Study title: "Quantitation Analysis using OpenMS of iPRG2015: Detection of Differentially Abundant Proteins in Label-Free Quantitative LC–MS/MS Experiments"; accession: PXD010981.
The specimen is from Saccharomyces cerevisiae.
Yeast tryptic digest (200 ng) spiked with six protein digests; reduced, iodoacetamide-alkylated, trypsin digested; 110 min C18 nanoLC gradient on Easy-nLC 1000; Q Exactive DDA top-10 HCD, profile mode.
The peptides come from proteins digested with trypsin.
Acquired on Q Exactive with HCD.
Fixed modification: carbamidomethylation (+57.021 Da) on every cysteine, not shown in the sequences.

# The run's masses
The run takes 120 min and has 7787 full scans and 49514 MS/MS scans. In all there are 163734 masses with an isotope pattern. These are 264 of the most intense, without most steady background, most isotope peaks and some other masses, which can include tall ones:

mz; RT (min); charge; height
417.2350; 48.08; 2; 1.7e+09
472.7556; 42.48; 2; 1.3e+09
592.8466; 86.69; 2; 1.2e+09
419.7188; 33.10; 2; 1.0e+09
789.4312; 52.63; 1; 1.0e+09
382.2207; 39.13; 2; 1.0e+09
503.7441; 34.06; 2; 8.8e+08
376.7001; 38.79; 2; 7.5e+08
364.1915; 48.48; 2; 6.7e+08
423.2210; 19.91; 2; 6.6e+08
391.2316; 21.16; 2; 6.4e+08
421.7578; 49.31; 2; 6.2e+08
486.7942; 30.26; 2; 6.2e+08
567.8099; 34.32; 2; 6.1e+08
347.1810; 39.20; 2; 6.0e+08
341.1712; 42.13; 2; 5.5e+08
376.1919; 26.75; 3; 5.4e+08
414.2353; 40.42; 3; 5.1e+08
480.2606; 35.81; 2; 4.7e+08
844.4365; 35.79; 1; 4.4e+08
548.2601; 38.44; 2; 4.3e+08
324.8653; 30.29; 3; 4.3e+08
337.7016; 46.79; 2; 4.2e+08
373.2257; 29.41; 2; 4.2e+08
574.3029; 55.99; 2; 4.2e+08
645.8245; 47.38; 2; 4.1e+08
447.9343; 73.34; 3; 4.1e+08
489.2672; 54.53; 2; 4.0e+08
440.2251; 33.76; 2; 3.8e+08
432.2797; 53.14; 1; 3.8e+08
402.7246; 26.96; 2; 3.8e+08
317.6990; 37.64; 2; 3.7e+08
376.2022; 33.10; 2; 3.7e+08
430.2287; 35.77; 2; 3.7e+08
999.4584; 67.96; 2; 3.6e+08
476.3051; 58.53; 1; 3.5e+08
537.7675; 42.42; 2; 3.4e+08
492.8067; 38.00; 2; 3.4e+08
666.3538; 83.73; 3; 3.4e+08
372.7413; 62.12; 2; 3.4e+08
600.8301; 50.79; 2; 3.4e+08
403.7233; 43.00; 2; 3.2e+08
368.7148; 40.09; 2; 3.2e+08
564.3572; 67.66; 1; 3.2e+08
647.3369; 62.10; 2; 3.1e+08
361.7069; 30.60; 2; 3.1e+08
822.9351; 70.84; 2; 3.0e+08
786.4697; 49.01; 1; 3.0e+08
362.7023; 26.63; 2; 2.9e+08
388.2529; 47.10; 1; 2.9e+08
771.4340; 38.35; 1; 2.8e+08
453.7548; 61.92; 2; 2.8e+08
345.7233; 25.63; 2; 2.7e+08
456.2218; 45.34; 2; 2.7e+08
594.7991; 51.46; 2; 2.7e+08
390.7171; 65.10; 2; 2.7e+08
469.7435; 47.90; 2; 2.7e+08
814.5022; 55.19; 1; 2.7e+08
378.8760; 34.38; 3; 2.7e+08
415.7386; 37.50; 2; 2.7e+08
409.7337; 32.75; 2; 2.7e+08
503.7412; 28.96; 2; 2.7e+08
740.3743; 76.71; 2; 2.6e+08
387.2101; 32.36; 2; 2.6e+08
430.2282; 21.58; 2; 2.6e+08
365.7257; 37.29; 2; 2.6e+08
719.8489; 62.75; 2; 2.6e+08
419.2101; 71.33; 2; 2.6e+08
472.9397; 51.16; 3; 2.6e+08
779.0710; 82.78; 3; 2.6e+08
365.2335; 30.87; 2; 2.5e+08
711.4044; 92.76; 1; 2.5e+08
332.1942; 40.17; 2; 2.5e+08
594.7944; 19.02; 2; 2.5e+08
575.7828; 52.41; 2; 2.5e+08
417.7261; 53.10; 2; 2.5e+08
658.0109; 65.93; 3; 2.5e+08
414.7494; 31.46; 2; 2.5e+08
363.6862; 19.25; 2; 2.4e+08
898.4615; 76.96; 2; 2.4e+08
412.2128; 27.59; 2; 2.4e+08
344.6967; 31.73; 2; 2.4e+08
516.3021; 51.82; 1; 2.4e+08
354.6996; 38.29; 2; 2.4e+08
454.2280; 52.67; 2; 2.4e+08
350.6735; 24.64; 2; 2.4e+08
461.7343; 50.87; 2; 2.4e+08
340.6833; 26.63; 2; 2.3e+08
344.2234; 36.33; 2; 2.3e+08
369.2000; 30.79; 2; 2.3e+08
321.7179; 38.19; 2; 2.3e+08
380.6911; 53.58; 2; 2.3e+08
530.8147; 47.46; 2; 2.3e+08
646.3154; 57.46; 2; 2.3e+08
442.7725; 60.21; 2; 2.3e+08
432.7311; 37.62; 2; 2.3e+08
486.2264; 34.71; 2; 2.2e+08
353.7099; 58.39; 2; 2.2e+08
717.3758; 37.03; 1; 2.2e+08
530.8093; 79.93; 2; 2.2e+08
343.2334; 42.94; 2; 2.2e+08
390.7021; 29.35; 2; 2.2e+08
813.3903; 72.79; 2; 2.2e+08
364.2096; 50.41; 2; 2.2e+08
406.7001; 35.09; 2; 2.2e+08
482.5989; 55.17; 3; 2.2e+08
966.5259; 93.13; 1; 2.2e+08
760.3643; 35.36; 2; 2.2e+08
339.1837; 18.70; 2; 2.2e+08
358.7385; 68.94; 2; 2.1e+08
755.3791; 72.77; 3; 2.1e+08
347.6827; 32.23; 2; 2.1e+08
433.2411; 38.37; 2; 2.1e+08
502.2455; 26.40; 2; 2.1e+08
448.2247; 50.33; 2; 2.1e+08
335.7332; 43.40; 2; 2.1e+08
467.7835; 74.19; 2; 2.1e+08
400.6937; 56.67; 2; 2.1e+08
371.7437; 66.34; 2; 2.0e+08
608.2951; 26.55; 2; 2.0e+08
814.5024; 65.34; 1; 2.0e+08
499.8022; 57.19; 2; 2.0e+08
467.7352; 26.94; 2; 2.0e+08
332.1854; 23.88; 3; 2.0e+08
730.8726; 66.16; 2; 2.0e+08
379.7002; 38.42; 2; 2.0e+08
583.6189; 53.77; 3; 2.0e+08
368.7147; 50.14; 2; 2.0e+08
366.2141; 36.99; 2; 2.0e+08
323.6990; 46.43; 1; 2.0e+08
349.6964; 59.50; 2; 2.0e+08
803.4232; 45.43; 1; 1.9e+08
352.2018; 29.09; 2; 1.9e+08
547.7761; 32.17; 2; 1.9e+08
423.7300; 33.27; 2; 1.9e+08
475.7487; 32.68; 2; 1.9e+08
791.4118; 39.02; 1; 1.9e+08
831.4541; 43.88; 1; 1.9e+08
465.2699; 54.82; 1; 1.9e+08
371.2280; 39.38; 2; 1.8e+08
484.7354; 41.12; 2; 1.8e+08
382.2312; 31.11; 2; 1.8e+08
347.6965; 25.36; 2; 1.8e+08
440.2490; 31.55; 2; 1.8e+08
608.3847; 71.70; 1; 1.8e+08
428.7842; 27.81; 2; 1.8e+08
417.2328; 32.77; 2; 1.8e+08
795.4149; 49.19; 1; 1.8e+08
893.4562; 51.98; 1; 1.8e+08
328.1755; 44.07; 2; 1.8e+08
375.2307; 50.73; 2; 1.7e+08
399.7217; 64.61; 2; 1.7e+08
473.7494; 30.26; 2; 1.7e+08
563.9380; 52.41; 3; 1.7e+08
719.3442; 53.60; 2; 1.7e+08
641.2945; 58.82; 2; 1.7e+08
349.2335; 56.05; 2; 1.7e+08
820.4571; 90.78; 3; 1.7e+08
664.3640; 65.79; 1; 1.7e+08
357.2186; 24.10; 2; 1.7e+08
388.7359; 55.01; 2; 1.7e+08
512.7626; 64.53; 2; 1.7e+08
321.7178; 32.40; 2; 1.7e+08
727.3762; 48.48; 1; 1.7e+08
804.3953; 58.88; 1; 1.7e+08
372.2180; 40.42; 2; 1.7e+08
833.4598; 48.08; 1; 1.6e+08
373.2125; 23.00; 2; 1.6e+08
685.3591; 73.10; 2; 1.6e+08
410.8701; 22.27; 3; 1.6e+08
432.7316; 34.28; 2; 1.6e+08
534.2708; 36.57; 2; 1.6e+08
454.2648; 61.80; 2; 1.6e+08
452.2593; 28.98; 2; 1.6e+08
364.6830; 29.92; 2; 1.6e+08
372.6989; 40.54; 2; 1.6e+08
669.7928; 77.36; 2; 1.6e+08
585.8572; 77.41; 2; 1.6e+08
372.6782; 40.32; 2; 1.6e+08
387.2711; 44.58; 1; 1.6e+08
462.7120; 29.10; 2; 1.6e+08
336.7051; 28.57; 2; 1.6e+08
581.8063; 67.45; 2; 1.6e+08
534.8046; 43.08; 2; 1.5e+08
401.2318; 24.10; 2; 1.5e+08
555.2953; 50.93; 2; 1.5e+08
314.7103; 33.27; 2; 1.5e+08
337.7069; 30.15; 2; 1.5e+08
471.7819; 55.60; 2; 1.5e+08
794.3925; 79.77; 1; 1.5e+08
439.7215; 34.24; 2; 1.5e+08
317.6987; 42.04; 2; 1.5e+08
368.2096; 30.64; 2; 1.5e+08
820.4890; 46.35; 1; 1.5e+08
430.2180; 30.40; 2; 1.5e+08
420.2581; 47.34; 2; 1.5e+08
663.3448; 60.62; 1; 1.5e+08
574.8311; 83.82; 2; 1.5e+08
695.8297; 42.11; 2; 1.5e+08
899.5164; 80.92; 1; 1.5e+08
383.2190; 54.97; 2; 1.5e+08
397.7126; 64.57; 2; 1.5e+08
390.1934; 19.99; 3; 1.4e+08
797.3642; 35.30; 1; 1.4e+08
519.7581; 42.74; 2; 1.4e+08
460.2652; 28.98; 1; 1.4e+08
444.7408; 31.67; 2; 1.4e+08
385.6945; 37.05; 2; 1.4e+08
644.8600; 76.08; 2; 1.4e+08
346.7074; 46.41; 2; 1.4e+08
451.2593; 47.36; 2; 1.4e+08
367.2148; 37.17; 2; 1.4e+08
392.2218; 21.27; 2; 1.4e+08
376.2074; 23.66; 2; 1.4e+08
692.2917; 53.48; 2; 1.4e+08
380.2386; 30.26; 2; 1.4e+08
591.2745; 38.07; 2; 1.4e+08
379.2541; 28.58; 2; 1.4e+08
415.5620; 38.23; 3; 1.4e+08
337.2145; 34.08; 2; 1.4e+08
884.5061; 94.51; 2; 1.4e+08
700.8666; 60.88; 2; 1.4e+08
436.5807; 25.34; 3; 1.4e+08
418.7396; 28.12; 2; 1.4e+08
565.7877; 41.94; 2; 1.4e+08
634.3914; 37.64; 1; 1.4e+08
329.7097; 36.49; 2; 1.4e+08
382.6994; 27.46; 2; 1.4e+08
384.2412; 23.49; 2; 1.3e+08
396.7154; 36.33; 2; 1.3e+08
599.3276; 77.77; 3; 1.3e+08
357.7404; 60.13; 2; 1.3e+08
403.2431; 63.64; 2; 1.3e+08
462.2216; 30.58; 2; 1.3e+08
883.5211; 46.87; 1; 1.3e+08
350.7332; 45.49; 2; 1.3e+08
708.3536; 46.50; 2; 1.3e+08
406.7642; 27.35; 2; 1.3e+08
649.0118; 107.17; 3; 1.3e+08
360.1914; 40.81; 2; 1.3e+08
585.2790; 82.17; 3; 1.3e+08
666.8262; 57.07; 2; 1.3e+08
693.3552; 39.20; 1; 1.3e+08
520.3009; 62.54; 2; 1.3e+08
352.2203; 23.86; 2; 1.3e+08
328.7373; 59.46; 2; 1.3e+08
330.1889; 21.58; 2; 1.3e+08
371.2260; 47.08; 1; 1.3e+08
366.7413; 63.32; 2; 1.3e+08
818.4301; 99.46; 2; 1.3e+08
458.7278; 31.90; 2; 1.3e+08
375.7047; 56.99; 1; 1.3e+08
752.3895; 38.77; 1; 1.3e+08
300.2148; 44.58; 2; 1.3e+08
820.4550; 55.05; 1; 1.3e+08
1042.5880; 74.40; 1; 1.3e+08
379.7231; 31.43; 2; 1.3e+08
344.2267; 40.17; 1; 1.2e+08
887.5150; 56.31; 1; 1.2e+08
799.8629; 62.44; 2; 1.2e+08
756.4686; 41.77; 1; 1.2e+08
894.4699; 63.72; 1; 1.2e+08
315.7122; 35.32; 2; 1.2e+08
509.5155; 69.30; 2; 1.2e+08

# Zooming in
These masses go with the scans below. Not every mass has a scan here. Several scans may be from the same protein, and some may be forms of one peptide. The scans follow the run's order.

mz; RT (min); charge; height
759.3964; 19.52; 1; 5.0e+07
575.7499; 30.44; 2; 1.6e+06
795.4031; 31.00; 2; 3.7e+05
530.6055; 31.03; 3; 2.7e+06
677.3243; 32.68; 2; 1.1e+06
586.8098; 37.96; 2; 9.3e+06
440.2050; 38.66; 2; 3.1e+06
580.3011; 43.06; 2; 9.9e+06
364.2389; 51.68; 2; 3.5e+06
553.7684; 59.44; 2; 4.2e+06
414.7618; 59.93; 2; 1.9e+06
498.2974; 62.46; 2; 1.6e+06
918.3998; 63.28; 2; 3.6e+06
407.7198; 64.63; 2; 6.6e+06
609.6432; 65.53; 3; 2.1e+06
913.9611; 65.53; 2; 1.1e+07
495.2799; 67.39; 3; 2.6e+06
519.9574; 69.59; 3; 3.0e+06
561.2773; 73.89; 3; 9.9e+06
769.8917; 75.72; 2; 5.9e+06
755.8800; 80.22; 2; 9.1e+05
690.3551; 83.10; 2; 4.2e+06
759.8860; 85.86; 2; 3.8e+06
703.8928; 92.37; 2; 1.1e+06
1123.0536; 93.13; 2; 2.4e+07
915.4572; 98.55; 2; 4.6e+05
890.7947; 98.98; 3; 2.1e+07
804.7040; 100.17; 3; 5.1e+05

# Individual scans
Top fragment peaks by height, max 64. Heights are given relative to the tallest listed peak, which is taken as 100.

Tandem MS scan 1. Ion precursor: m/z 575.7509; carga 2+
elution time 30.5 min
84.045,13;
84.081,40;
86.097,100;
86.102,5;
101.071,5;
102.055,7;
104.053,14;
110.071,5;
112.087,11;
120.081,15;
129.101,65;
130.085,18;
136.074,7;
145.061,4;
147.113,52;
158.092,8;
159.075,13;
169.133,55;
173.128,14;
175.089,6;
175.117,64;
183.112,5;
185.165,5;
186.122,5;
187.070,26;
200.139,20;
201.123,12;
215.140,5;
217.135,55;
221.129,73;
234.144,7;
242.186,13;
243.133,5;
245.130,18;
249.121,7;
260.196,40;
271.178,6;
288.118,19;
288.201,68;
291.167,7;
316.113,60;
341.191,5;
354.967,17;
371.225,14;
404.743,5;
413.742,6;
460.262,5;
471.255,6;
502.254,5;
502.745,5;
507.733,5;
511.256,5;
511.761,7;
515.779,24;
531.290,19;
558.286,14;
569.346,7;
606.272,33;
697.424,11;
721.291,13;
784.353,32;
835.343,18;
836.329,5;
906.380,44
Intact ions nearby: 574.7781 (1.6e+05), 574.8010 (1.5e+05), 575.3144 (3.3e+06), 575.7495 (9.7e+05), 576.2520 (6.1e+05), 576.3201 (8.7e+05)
What each peak is:
y1	175.12
y5	606.27
y6	721.29
y7	835.34
y8	906.38
b2	245.13
y1-NH3	158.09
a2	217.14
imm. L/I	86.10
imm. M	104.05
imm. R-NH3	112.09
Possible identities: {"IMANDGCVDR": "firm"}
From: Large ribosomal subunit protein uL14m (MRPL38, P35996)

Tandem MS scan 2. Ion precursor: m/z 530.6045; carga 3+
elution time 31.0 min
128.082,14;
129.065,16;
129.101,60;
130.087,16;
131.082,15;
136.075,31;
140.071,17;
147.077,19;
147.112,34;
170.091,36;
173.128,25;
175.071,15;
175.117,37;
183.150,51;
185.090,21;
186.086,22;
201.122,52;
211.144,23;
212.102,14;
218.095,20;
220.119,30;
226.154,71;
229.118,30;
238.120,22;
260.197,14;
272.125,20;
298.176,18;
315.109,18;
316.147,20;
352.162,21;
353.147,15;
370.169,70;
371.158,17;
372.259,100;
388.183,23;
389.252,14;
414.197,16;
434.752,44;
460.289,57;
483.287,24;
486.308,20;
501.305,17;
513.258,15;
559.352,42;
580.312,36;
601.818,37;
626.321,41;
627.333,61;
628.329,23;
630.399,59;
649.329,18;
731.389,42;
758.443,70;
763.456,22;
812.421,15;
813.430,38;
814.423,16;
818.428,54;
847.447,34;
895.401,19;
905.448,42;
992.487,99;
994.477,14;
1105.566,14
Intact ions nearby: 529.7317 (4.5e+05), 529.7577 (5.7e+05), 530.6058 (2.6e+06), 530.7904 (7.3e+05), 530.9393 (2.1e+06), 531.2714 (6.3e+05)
What each peak is:
y1	147.11
y3	372.26
y4	501.31
y6	731.39
y7	818.43
y8	905.45
y9	992.49
y10	1105.57
y11(2+)	601.82
b4	388.18
y1-H2O	129.10
y1-NH3	130.09
y4-H2O	483.29
b2-H2O	212.10
b4-H2O	370.17
b4-NH3	371.16
b6-H2O	580.31
internal SPL	298.18
Possible identities: {"QTASPLSSSTEEPKK": "firm"}
From: Cruciform DNA-recognizing protein 1 (CRP1, P38845)

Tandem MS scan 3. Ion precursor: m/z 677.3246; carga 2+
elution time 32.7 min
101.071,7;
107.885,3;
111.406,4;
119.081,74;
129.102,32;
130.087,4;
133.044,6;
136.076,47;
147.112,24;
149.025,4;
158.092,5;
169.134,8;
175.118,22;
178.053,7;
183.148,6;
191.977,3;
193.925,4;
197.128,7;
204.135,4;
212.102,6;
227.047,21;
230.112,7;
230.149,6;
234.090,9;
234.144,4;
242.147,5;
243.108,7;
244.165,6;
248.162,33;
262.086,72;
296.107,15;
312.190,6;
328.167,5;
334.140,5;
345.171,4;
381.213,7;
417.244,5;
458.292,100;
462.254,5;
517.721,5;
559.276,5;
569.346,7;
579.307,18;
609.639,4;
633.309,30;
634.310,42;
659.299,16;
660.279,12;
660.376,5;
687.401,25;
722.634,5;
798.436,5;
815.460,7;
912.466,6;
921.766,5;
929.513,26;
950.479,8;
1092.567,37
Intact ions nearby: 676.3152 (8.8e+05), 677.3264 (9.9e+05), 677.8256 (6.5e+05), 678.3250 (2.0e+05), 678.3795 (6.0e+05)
What each peak is:
y1	147.11
y2	248.16
y4	458.29
y6	687.40
y7	815.46
y8	929.51
y9	1092.57
b2	262.09
y1-H2O	129.10
y1-NH3	130.09
y2-H2O	230.15
y7-NH3	798.44
y8-NH3	912.47
a2	234.09
internal QT-H2O	212.10
internal QT	230.11
internal NQ	243.11
internal PIT	312.19
imm. Q	101.07
imm. C(cam)	133.04
imm. Y	136.08
Possible identities: {"TCYNQTQPITK": "firm"}
From: Serine/threonine-protein kinase CLA4 (CLA4, P48562)

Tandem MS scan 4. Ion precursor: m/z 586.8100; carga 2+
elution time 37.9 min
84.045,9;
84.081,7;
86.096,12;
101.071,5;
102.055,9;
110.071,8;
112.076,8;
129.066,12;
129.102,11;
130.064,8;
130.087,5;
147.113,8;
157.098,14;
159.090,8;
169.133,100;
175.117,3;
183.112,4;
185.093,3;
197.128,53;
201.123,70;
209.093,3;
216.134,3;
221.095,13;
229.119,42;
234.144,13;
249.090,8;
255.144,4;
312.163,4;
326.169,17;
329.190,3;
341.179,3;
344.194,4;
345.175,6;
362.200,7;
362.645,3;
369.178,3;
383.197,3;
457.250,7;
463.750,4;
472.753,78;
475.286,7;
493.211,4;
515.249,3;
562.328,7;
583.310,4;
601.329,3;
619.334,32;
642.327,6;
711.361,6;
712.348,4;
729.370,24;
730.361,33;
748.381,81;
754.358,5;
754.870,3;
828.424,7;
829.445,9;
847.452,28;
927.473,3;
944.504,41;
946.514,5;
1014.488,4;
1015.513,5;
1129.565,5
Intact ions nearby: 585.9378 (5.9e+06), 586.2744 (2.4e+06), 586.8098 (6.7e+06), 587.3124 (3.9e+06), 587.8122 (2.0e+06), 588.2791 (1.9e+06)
What each peak is:
y1	147.11
y2	234.14
y3	362.20
y4	475.29
y5	562.33
y6	619.33
y7	748.38
y8	847.45
y9	944.50
y9(2+)	472.75
b2	229.12
b3	326.17
y1-H2O	129.10
y1-NH3	130.09
y2-H2O	216.13
y3-H2O	344.19
y3-NH3	345.18
y6-H2O	601.33
y7-H2O	730.36
y8-H2O	829.45
y9-NH3	927.47
y9-H2O(2+)	463.75
a2	201.12
internal PV-CO	169.13
internal PV	197.13
internal PVEGSL	583.31
imm. E-H2O	84.05
imm. K-NH3	84.08
imm. L/I	86.10
imm. Q	101.07
imm. E	102.06
Possible identities: {"VEPVEGSLQSK": "firm"}
From: Cruciform DNA-recognizing protein 1 (CRP1, P38845)

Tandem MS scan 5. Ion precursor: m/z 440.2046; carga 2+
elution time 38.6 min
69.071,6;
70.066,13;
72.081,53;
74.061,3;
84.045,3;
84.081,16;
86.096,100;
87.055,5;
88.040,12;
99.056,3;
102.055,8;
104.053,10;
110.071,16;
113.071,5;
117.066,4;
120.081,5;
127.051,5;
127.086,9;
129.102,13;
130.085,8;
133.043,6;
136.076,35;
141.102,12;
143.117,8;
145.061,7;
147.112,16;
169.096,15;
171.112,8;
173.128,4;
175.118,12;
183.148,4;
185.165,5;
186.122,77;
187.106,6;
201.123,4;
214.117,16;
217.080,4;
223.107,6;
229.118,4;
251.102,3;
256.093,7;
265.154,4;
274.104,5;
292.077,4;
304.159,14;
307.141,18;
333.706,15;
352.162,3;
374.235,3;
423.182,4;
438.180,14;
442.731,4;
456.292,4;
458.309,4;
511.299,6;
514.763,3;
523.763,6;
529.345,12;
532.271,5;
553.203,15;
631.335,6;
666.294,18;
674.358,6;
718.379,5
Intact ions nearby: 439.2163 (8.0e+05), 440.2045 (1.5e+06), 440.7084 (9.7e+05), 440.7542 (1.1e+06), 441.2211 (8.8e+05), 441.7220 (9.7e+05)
What each peak is:
y1	147.11
y2	307.14
y3	438.18
y4	553.20
y5	666.29
b2	214.12
y1-H2O	129.10
y1-NH3	130.09
a1	87.06
a2	186.12
internal ID-CO	201.12
internal ID	229.12
internal MC	292.08
imm. V	72.08
imm. K-NH3	84.08
imm. L/I	86.10
imm. D	88.04
imm. M	104.05
imm. C(cam)	133.04
Possible identities: {"NVIDMCK": "firm"}
From: Sterol-4-alpha-carboxylate 3-dehydrogenase ERG26, decarboxylating (ERG26, P53199)

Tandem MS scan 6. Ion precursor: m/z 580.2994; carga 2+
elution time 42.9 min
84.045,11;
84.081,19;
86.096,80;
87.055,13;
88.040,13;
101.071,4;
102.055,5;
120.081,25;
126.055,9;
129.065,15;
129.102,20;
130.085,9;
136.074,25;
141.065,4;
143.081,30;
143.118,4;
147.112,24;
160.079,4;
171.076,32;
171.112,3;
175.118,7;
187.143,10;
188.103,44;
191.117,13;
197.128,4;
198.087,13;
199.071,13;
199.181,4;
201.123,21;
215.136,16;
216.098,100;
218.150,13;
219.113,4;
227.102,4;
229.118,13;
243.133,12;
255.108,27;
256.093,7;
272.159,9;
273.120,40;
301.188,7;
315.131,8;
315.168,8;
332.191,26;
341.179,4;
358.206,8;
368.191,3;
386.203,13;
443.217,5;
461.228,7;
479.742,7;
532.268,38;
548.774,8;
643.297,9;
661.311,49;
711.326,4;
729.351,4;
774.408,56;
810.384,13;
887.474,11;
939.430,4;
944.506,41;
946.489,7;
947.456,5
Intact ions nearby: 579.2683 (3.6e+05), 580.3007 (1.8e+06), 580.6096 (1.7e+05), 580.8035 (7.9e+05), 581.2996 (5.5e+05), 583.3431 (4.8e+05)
What each peak is:
y1	147.11
y2	218.15
y3	332.19
y4	461.23
y5	532.27
y6	661.31
y7	774.41
y8	887.47
y9	944.51
b2	216.10
b3	273.12
b4	386.20
y1-H2O	129.10
y1-NH3	130.09
y2-NH3	201.12
y3-NH3	315.17
y4-H2O	443.22
y6-H2O	643.30
b2-H2O	198.09
b2-NH3	199.07
b3-H2O	255.11
b3-NH3	256.09
b4-H2O	368.19
b8-H2O	810.38
a1	87.06
a2	188.10
a4	358.21
internal GL-CO	143.12
internal GL	171.11
internal LE-CO	215.14
internal LE	243.13
internal TGL	272.16
internal AEN	315.13
imm. E-H2O	84.05
imm. K-NH3	84.08
imm. L/I	86.10
imm. E	102.06
Possible identities: {"NTGLLEAENAK": "firm"}
From: Altered inheritance of mitochondria protein 9, mitochondrial (AIM9, P40053)

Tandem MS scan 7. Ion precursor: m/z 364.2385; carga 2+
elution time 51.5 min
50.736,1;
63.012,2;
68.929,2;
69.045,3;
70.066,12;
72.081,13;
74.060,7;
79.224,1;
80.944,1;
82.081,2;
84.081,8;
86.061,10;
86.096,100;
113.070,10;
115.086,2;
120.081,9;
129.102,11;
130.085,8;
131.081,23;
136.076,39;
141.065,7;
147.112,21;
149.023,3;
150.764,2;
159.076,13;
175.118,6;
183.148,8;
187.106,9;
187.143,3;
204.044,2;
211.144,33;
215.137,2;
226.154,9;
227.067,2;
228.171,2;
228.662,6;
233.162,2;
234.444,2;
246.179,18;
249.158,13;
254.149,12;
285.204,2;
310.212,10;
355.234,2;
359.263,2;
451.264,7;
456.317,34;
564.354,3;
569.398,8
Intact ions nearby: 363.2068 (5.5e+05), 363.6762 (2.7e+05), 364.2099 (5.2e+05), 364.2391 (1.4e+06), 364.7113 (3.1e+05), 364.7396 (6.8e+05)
What each peak is:
y1	147.11
y2	246.18
y3	359.26
y4	456.32
y4(2+)	228.66
y5	569.40
y5(2+)	285.20
b2	159.08
y1-H2O	129.10
y1-NH3	130.09
y2-H2O	228.17
b2-H2O	141.07
b3-H2O	254.15
a2	131.08
p-H2O(2+)	355.23
internal LP-CO	183.15
internal TL-CO	187.14
internal LP	211.14
internal TL	215.14
internal PLV	310.21
imm. P	70.07
imm. V	72.08
imm. T	74.06
imm. K-NH3	84.08
imm. L/I	86.10
Possible identities: {"GTLPLVK": "firm"}
From: Cruciform DNA-recognizing protein 1 (CRP1, P38845)

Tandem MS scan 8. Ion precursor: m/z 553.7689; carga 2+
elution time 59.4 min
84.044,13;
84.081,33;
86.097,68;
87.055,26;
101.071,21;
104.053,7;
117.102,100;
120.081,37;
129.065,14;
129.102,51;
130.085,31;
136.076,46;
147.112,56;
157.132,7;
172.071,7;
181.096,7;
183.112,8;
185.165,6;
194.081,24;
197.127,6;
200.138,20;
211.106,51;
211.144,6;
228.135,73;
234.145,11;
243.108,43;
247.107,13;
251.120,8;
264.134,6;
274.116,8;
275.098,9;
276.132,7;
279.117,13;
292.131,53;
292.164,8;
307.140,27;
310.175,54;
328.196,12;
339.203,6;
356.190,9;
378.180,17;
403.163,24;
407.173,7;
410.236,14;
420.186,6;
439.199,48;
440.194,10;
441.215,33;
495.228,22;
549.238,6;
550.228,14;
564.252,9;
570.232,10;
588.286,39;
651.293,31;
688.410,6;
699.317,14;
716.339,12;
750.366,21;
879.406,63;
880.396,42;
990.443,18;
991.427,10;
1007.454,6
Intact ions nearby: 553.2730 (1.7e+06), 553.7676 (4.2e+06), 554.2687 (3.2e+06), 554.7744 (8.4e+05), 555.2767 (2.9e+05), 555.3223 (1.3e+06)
What each peak is:
y1	147.11
y2	310.18
y3	441.22
y4	588.29
y5	716.34
y6	879.41
y7	1007.45
b2	228.14
y1-H2O	129.10
y1-NH3	130.09
y2-H2O	292.16
y5-NH3	699.32
y7-NH3	990.44
b2-NH3	211.11
a2	200.14
internal QFM	407.17
internal QYQ	420.19
internal YQF	439.20
imm. Q-NH3	84.04
imm. K-NH3	84.08
imm. Q	101.07
imm. M	104.05
imm. F	120.08
imm. Y	136.08
Possible identities: {"VQYQFMYK": "firm"}
From: Altered inheritance of mitochondria protein 9, mitochondrial (AIM9, P40053)

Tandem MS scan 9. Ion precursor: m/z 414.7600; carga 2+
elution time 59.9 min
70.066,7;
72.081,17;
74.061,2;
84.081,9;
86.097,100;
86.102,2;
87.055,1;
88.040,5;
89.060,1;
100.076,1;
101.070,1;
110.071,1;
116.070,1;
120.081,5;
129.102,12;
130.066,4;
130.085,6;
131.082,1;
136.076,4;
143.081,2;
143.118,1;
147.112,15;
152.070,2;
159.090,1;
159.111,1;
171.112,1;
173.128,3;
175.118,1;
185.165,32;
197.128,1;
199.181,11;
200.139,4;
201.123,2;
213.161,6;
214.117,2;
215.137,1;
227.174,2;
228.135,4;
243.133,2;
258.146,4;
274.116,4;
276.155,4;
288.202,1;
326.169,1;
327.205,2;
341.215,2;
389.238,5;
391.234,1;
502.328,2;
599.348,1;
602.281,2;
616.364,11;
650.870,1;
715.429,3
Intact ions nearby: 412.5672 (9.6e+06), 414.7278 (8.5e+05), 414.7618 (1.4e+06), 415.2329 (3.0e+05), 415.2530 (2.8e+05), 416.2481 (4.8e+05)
What each peak is:
y1	147.11
y2	276.16
y3	389.24
y4	502.33
y5	616.36
y6	715.43
b2	213.16
b3	327.21
y1-H2O	129.10
y1-NH3	130.09
y2-H2O	258.15
y5-NH3	599.35
a2	185.17
internal LL-CO	199.18
internal NL-CO	200.14
internal VN	214.12
internal LE-CO	215.14
internal LL	227.17
internal NL	228.14
internal LE	243.13
imm. V	72.08
imm. K-NH3	84.08
imm. L/I	86.10
imm. N	87.06
Possible identities: {"LVNLLEK": "good"}
From: Cytochrome B pre-mRNA-processing protein 6 (CBP6, P07253)

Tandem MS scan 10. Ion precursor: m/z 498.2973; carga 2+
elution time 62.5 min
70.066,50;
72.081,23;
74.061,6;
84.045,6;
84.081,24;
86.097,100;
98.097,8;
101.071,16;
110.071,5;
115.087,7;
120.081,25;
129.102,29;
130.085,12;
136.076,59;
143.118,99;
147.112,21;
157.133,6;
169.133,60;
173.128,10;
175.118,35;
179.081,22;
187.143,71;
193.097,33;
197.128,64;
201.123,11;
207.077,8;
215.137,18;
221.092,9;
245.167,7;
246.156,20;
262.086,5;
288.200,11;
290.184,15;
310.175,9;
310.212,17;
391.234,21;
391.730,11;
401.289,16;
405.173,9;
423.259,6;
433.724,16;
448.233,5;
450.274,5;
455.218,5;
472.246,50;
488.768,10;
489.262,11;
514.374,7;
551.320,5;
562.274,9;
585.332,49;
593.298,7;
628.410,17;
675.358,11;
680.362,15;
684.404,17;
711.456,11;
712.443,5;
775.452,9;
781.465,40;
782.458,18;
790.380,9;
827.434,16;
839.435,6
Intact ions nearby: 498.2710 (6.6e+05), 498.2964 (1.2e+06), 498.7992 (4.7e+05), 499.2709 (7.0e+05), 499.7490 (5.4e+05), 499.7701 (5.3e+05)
What each peak is:
y1	175.12
y2	246.16
y4	472.25
y5	585.33
y6	684.40
y7	781.47
y7(2+)	391.23
b2	215.14
y4-NH3	455.22
b2-H2O	197.13
a1	74.06
a2	187.14
internal LPV	310.21
imm. P	70.07
imm. V	72.08
imm. E-H2O	84.05
imm. L/I	86.10
Possible identities: {"TLPVLPEAR": "firm"}
From: Protein BNI1 (BNI1, P41832)

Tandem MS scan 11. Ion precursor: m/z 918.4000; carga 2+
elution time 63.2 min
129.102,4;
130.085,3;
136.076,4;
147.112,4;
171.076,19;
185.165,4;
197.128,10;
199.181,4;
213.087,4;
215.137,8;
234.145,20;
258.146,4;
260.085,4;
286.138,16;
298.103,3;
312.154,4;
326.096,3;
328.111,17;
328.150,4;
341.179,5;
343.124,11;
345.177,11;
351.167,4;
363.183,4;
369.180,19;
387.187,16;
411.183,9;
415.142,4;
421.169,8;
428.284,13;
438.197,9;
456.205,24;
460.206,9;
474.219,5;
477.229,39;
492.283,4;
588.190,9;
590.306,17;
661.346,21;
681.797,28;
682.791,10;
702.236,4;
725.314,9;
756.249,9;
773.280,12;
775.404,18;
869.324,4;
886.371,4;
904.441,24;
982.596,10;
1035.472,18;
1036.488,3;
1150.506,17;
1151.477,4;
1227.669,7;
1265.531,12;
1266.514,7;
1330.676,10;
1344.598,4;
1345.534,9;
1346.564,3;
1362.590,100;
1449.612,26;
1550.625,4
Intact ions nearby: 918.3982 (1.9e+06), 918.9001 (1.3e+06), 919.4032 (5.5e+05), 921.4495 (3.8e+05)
What each peak is:
y1	147.11
y2	234.15
y3	363.18
y4	477.23
y5	590.31
y6	661.35
y7	775.40
y8	904.44
y9	1035.47
y10	1150.51
y11	1265.53
y12	1362.59
y12(2+)	681.80
y13	1449.61
y13(2+)	725.31
b3	286.14
b4	387.19
b5	474.22
y1-H2O	129.10
y1-NH3	130.09
y3-H2O	345.18
y4-NH3	460.21
y12-H2O	1344.60
y12-NH3	1345.53
b4-H2O	369.18
b5-H2O	456.21
a3	258.15
internal LT-H2O	197.13
internal PD	213.09
internal LT	215.14
internal PDD	328.11
internal SPDD	415.14
internal PDDMEN	702.24
Possible identities: {"GDLTSPDDMENAINESK": "firm"}
From: Sterol-4-alpha-carboxylate 3-dehydrogenase ERG26, decarboxylating (ERG26, P53199)

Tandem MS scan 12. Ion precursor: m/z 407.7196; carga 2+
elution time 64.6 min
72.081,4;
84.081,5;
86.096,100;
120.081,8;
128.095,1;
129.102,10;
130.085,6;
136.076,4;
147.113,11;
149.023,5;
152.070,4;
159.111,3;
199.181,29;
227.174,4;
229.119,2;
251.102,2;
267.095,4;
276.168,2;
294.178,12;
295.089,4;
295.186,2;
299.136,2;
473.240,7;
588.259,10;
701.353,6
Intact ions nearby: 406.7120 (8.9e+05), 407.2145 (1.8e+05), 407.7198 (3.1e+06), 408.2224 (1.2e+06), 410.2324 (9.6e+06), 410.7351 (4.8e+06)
What each peak is:
y1	147.11
y4	473.24
y5	588.26
y6	701.35
b2	227.17
y1-H2O	129.10
y1-NH3	130.09
a2	199.18
internal LD	229.12
imm. K-NH3	84.08
imm. L/I	86.10
Possible identities: {"LLDPNDK": "firm"}
From: Dihydroxyacetone kinase 1 (DAK1, P54838)

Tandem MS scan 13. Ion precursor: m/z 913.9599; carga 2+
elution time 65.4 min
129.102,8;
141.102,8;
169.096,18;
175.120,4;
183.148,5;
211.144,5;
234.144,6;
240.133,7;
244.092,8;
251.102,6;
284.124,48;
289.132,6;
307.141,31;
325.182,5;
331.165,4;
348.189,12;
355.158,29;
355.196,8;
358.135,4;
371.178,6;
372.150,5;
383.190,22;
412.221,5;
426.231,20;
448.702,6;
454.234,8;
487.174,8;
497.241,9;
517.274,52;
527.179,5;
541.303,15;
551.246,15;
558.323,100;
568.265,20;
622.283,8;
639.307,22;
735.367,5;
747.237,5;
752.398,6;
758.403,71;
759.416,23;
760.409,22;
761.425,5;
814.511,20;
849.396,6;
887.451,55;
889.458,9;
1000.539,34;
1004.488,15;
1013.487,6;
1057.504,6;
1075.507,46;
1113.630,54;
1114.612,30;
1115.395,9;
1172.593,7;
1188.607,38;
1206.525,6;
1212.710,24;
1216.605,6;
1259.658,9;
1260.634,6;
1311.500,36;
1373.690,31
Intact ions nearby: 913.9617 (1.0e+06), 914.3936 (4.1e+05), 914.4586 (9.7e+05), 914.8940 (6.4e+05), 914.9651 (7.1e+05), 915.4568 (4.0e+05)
What each peak is:
y2	234.14
y3	348.19
y5	558.32
y7	760.41
y8	889.46
y9	1004.49
y10	1075.51
y11	1188.61
y12	1259.66
y13	1373.69
b2	169.10
b3	240.13
b4	355.16
b5	454.23
b6	568.27
b7	639.31
b8	752.40
y1-H2O	129.10
y3-NH3	331.17
y5-NH3	541.30
y10-H2O	1057.50
b6-NH3	551.25
b7-NH3	622.28
b8-NH3	735.37
a2	141.10
a5	426.23
internal PL-CO	183.15
internal PL	211.14
internal PAD	284.12
internal PADV	383.19
Possible identities: {"APADVNAIADETTPLNSK": "firm"}
From: Iron transporter SMF3 (SMF3, Q12078)

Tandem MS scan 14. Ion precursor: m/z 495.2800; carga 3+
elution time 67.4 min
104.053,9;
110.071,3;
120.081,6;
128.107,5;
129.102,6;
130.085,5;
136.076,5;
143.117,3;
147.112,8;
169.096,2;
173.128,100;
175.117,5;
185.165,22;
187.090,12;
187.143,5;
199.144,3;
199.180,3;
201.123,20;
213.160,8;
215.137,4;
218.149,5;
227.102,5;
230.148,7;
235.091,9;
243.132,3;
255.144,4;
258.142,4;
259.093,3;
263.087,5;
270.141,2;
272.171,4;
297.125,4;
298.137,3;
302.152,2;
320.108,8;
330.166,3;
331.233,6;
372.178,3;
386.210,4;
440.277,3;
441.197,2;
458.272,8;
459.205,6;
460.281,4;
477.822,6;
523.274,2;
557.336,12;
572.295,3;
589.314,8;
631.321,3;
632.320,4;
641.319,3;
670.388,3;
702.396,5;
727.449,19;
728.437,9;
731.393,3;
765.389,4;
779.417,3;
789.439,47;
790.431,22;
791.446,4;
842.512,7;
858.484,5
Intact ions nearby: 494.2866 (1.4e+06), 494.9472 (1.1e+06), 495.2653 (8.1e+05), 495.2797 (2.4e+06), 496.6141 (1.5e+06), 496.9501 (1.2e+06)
What each peak is: -
Possible identities: unknown

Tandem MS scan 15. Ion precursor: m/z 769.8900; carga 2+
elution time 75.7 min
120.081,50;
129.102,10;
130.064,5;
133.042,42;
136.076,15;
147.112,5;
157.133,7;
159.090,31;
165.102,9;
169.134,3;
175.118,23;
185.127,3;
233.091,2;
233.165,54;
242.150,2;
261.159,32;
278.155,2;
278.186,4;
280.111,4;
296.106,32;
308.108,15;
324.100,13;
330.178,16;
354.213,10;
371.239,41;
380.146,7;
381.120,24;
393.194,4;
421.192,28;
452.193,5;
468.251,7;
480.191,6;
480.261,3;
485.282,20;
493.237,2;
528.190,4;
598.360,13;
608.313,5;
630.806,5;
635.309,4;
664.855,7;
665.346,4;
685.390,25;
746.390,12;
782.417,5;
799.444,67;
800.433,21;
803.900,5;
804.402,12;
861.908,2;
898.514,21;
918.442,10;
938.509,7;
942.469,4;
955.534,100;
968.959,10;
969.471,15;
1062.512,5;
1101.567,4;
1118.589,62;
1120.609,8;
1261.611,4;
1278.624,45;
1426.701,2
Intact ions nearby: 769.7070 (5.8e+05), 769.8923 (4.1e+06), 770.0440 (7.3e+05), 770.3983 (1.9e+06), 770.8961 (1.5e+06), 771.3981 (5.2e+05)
What each peak is:
y1	175.12
y3	371.24
y4	485.28
y5	598.36
y6	685.39
y7	799.44
y8	898.51
y9	955.53
y10	1118.59
y11	1278.62
b2	261.16
b3	421.19
y3-NH3	354.21
y4-NH3	468.25
y7-NH3	782.42
y9-NH3	938.51
y10-NH3	1101.57
y11-NH3	1261.61
y11-H2O(2+)	630.81
a2	233.17
a3	393.19
internal FC-CO	280.11
internal CY-CO	296.11
internal FC	308.11
internal CY	324.10
internal CYG	381.12
internal CYGV	480.19
internal FCYG	528.19
imm. F	120.08
imm. C(cam)	133.04
imm. Y	136.08
Possible identities: {"IFCYGVNSLNPVR": "firm"}
From: Altered inheritance of mitochondria protein 9, mitochondrial (AIM9, P40053)

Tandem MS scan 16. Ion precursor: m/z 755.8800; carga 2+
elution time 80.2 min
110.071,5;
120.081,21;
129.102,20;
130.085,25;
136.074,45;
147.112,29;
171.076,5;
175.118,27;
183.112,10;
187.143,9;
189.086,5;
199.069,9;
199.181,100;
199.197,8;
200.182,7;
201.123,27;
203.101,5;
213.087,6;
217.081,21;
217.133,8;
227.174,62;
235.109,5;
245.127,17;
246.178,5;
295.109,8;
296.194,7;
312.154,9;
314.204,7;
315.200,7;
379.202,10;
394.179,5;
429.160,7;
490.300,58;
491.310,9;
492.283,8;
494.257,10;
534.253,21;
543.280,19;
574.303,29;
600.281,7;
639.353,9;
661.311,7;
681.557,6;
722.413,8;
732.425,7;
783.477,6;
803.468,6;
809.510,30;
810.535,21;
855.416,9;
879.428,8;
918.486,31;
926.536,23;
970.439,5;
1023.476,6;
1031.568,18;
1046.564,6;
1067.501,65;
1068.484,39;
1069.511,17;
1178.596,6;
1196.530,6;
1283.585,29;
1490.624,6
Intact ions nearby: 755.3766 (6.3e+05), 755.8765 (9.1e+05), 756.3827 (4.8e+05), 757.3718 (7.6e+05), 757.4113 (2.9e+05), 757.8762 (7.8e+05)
What each peak is:
y1	147.11
y2	246.18
y4	490.30
y6	732.43
y7	803.47
y8	918.49
y9	1031.57
y10	1178.60
y1-H2O	129.10
y1-NH3	130.09
imm. F	120.08
Possible identities: {"GSSTM(ox)IDALEPFVK": "good"}
From: Dihydroxyacetone kinase 1 (DAK1, P54838)
Probably co-isolated: LLSEPDSEFLTMK (2+), giving b2 227.17, b3 314.20, y3 379.20, y4 492.28, y5 639.35, y9 1067.50

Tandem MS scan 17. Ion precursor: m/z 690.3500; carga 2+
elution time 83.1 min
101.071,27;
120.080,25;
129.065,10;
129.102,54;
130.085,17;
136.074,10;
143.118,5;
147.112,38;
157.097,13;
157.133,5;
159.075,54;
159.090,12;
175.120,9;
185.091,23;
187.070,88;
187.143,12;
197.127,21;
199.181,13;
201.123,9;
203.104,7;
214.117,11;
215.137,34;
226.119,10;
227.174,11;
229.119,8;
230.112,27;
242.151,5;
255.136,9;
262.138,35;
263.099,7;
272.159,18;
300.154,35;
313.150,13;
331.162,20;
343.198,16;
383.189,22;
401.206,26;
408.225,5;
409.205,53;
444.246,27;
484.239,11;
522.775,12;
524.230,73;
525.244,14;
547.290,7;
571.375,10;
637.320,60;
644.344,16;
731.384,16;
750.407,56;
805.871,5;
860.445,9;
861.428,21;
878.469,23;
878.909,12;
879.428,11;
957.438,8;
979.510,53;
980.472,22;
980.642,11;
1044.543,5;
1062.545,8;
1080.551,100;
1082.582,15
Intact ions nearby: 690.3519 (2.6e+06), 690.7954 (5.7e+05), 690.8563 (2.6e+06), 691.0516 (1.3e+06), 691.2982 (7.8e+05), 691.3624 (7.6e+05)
What each peak is:
y1	147.11
y2	262.14
y3	409.21
y4	524.23
y5	637.32
y6	750.41
y7	878.47
y8	979.51
y9	1080.55
b2	187.07
b3	300.15
b4	401.21
y1-H2O	129.10
y1-NH3	130.09
y7-H2O	860.45
y7-NH3	861.43
y9-H2O	1062.55
b4-H2O	383.19
b5-H2O	484.24
a2	159.08
a3	272.16
internal IT-CO	187.14
internal IT-H2O	197.13
internal II-CO	199.18
internal ID-CO	201.12
internal IT	215.14
internal II	227.17
internal ID	229.12
internal TQ	230.11
internal QI	242.15
internal TTQ-H2O	313.15
internal TTQ	331.16
internal TQI	343.20
internal ITTQ	444.25
imm. Q	101.07
imm. F	120.08
Possible identities: {"DAITTQIIDFDK": "good"}
From: Autophagy-related protein 27 (ATG27, P46989)

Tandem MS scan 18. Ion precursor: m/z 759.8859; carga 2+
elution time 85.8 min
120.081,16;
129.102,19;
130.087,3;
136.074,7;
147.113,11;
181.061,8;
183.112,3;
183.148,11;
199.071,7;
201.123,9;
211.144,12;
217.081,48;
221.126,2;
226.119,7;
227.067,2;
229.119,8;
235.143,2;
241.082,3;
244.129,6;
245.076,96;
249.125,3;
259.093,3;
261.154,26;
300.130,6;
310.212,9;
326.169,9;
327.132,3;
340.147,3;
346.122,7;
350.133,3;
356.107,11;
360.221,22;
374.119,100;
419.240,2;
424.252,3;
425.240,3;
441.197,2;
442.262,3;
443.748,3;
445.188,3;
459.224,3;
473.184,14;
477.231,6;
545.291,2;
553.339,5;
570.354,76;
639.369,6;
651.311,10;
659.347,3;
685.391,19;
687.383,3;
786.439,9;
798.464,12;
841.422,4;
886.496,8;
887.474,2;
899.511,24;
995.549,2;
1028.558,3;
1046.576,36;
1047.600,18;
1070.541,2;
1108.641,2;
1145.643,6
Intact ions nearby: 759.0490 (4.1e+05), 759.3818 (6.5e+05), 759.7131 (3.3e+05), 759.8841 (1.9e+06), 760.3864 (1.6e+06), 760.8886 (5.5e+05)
What each peak is:
y1	147.11
y2	261.15
y3	360.22
y5	570.35
y6	685.39
y7	798.46
y8	899.51
y9	1046.58
y10	1145.64
b2	245.08
b3	374.12
b4	473.18
y1-H2O	129.10
y1-NH3	130.09
y2-NH3	244.13
y5-NH3	553.34
y9-H2O	1028.56
b2-H2O	227.07
b3-H2O	356.11
a2	217.08
a3	346.12
a4	445.19
internal PI-CO	183.15
internal EV-CO	201.12
internal PI	211.14
internal EV	229.12
internal PIV	310.21
internal LDP	326.17
internal PIVN	424.25
internal EVFT	477.23
imm. F	120.08
Possible identities: {"DEEVFTLDPIVNK": "firm"}
From: Cruciform DNA-recognizing protein 1 (CRP1, P38845)

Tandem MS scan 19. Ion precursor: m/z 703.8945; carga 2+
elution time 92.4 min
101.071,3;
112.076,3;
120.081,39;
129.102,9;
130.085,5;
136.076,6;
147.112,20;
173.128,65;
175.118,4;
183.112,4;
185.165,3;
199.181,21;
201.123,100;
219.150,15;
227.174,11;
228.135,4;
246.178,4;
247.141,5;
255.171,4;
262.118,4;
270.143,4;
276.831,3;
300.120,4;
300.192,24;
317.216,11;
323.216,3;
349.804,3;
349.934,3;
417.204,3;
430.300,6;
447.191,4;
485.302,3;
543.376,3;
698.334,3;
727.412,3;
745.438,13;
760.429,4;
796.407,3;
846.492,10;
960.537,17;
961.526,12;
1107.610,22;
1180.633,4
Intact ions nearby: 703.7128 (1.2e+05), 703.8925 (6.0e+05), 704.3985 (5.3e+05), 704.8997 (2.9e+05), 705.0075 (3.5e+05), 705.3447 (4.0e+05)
What each peak is:
y1	147.11
y2	246.18
y3	317.22
y4	430.30
y5	543.38
y7	745.44
y8	846.49
y9	960.54
y10	1107.61
b2	201.12
b3	300.19
y1-H2O	129.10
y1-NH3	130.09
b2-H2O	183.11
a2	173.13
internal IL-CO	199.18
internal VF-CO	219.15
internal IL	227.17
internal VF	247.14
internal FN	262.12
imm. F	120.08
Possible identities: {"SLVFNTSDILAVK": "firm"}
From: ATP-dependent 6-phosphofructokinase subunit beta (PFK2, P16862)

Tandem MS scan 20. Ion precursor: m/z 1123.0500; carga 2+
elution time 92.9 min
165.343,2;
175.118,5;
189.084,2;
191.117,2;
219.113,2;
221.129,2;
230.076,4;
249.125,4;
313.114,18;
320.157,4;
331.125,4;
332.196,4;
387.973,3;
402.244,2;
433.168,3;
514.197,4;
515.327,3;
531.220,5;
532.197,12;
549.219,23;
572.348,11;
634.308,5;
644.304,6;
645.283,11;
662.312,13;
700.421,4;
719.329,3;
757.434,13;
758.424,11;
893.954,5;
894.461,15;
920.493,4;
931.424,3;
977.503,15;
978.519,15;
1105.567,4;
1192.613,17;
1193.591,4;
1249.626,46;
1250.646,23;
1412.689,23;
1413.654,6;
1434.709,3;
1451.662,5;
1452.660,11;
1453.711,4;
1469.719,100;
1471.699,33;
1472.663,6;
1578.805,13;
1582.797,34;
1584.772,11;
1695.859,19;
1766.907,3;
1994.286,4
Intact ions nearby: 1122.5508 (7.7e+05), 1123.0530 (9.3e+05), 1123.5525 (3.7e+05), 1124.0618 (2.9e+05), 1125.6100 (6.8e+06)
What each peak is: -
Possible identities: unknown

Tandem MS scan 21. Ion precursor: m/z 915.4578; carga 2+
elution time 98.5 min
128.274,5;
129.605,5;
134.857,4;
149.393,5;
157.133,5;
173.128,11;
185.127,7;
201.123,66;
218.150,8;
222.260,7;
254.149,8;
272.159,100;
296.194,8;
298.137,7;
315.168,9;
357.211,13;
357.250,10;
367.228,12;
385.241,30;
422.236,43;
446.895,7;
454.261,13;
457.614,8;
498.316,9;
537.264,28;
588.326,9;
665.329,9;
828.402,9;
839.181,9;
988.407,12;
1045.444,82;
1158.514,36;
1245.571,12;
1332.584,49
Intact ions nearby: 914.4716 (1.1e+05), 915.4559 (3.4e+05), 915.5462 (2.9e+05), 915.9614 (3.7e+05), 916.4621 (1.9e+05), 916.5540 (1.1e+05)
What each peak is:
y2	218.15
y4	422.24
y5	537.26
y6	665.33
y7	828.40
y8	988.41
y9	1045.44
y10	1158.51
y11	1245.57
y12	1332.58
b2	201.12
b3	272.16
b4	385.24
b3-H2O	254.15
b4-H2O	367.23
a2	173.13
a4	357.25
internal LA-CO	157.13
internal LA	185.13
Possible identities: {"SLALLSSLGCYQDGFAK": "firm"}
From: Chitin synthase 1 (CHS1, P08004)

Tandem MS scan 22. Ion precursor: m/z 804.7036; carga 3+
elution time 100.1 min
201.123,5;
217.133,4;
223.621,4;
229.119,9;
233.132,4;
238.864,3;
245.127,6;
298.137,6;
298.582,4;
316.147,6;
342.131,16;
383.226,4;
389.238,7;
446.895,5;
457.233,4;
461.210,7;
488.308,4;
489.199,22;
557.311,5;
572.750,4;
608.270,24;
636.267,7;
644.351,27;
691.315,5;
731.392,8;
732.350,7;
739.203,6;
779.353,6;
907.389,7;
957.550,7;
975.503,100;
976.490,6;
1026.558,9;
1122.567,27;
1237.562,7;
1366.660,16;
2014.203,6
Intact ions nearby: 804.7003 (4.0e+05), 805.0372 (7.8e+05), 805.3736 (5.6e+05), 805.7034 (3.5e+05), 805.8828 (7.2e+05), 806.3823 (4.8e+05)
What each peak is: -
Possible identities: unknown

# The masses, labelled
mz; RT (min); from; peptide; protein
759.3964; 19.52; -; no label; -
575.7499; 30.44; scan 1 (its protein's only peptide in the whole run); IMANDGCVDR; MRPL38 (rests on one peptide)
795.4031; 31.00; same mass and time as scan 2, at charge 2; QTASPLSSSTEEPKK; CRP1
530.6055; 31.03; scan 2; QTASPLSSSTEEPKK; CRP1
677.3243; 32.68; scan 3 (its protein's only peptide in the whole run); TCYNQTQPITK; CLA4 (rests on one peptide)
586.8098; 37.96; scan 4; VEPVEGSLQSK; CRP1
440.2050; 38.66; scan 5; NVIDMCK; ERG26
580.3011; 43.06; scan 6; NTGLLEAENAK; AIM9
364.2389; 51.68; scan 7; GTLPLVK; CRP1
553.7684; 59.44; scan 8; VQYQFMYK; AIM9
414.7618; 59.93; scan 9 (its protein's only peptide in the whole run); LVNLLEK; CBP6 (rests on one peptide)
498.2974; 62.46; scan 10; TLPVLPEAR; BNI1
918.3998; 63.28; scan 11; GDLTSPDDMENAINESK; ERG26
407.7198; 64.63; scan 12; LLDPNDK; DAK1
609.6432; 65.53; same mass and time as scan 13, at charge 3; APADVNAIADETTPLNSK; SMF3
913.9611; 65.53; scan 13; APADVNAIADETTPLNSK; SMF3
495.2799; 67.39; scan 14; no label; -
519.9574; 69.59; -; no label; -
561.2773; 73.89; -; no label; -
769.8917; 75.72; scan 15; IFCYGVNSLNPVR; AIM9
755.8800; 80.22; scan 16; GSSTM(ox)IDALEPFVK; DAK1
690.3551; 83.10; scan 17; DAITTQIIDFDK; ATG27
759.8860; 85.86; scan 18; DEEVFTLDPIVNK; CRP1
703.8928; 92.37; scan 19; SLVFNTSDILAVK; PFK2
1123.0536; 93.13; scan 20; no label; -
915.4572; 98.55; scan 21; SLALLSSLGCYQDGFAK; CHS1
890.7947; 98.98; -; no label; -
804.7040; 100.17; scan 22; no label; -

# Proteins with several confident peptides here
- Scans 2, 4, 7 and 18: 4 peptides of Cruciform DNA-recognizing protein 1 (CRP1, P38845). These scans cover residues 31-37, 326-336, 361-373 and 437-451 of its 465 residues.
- Scans 5 and 11: 2 peptides of Sterol-4-alpha-carboxylate 3-dehydrogenase ERG26, decarboxylating (ERG26, P53199). These scans cover residues 61-77 and 106-112 of its 349 residues.
- Scans 6, 8 and 15: 3 peptides of Altered inheritance of mitochondria protein 9, mitochondrial (AIM9, P40053). These scans cover residues 205-217, 347-357 and 480-487 of its 627 residues.
- Scans 12 and 16: 2 peptides of Dihydroxyacetone kinase 1 (DAK1, P54838). These scans cover residues 246-252 and 511-524 of its 584 residues.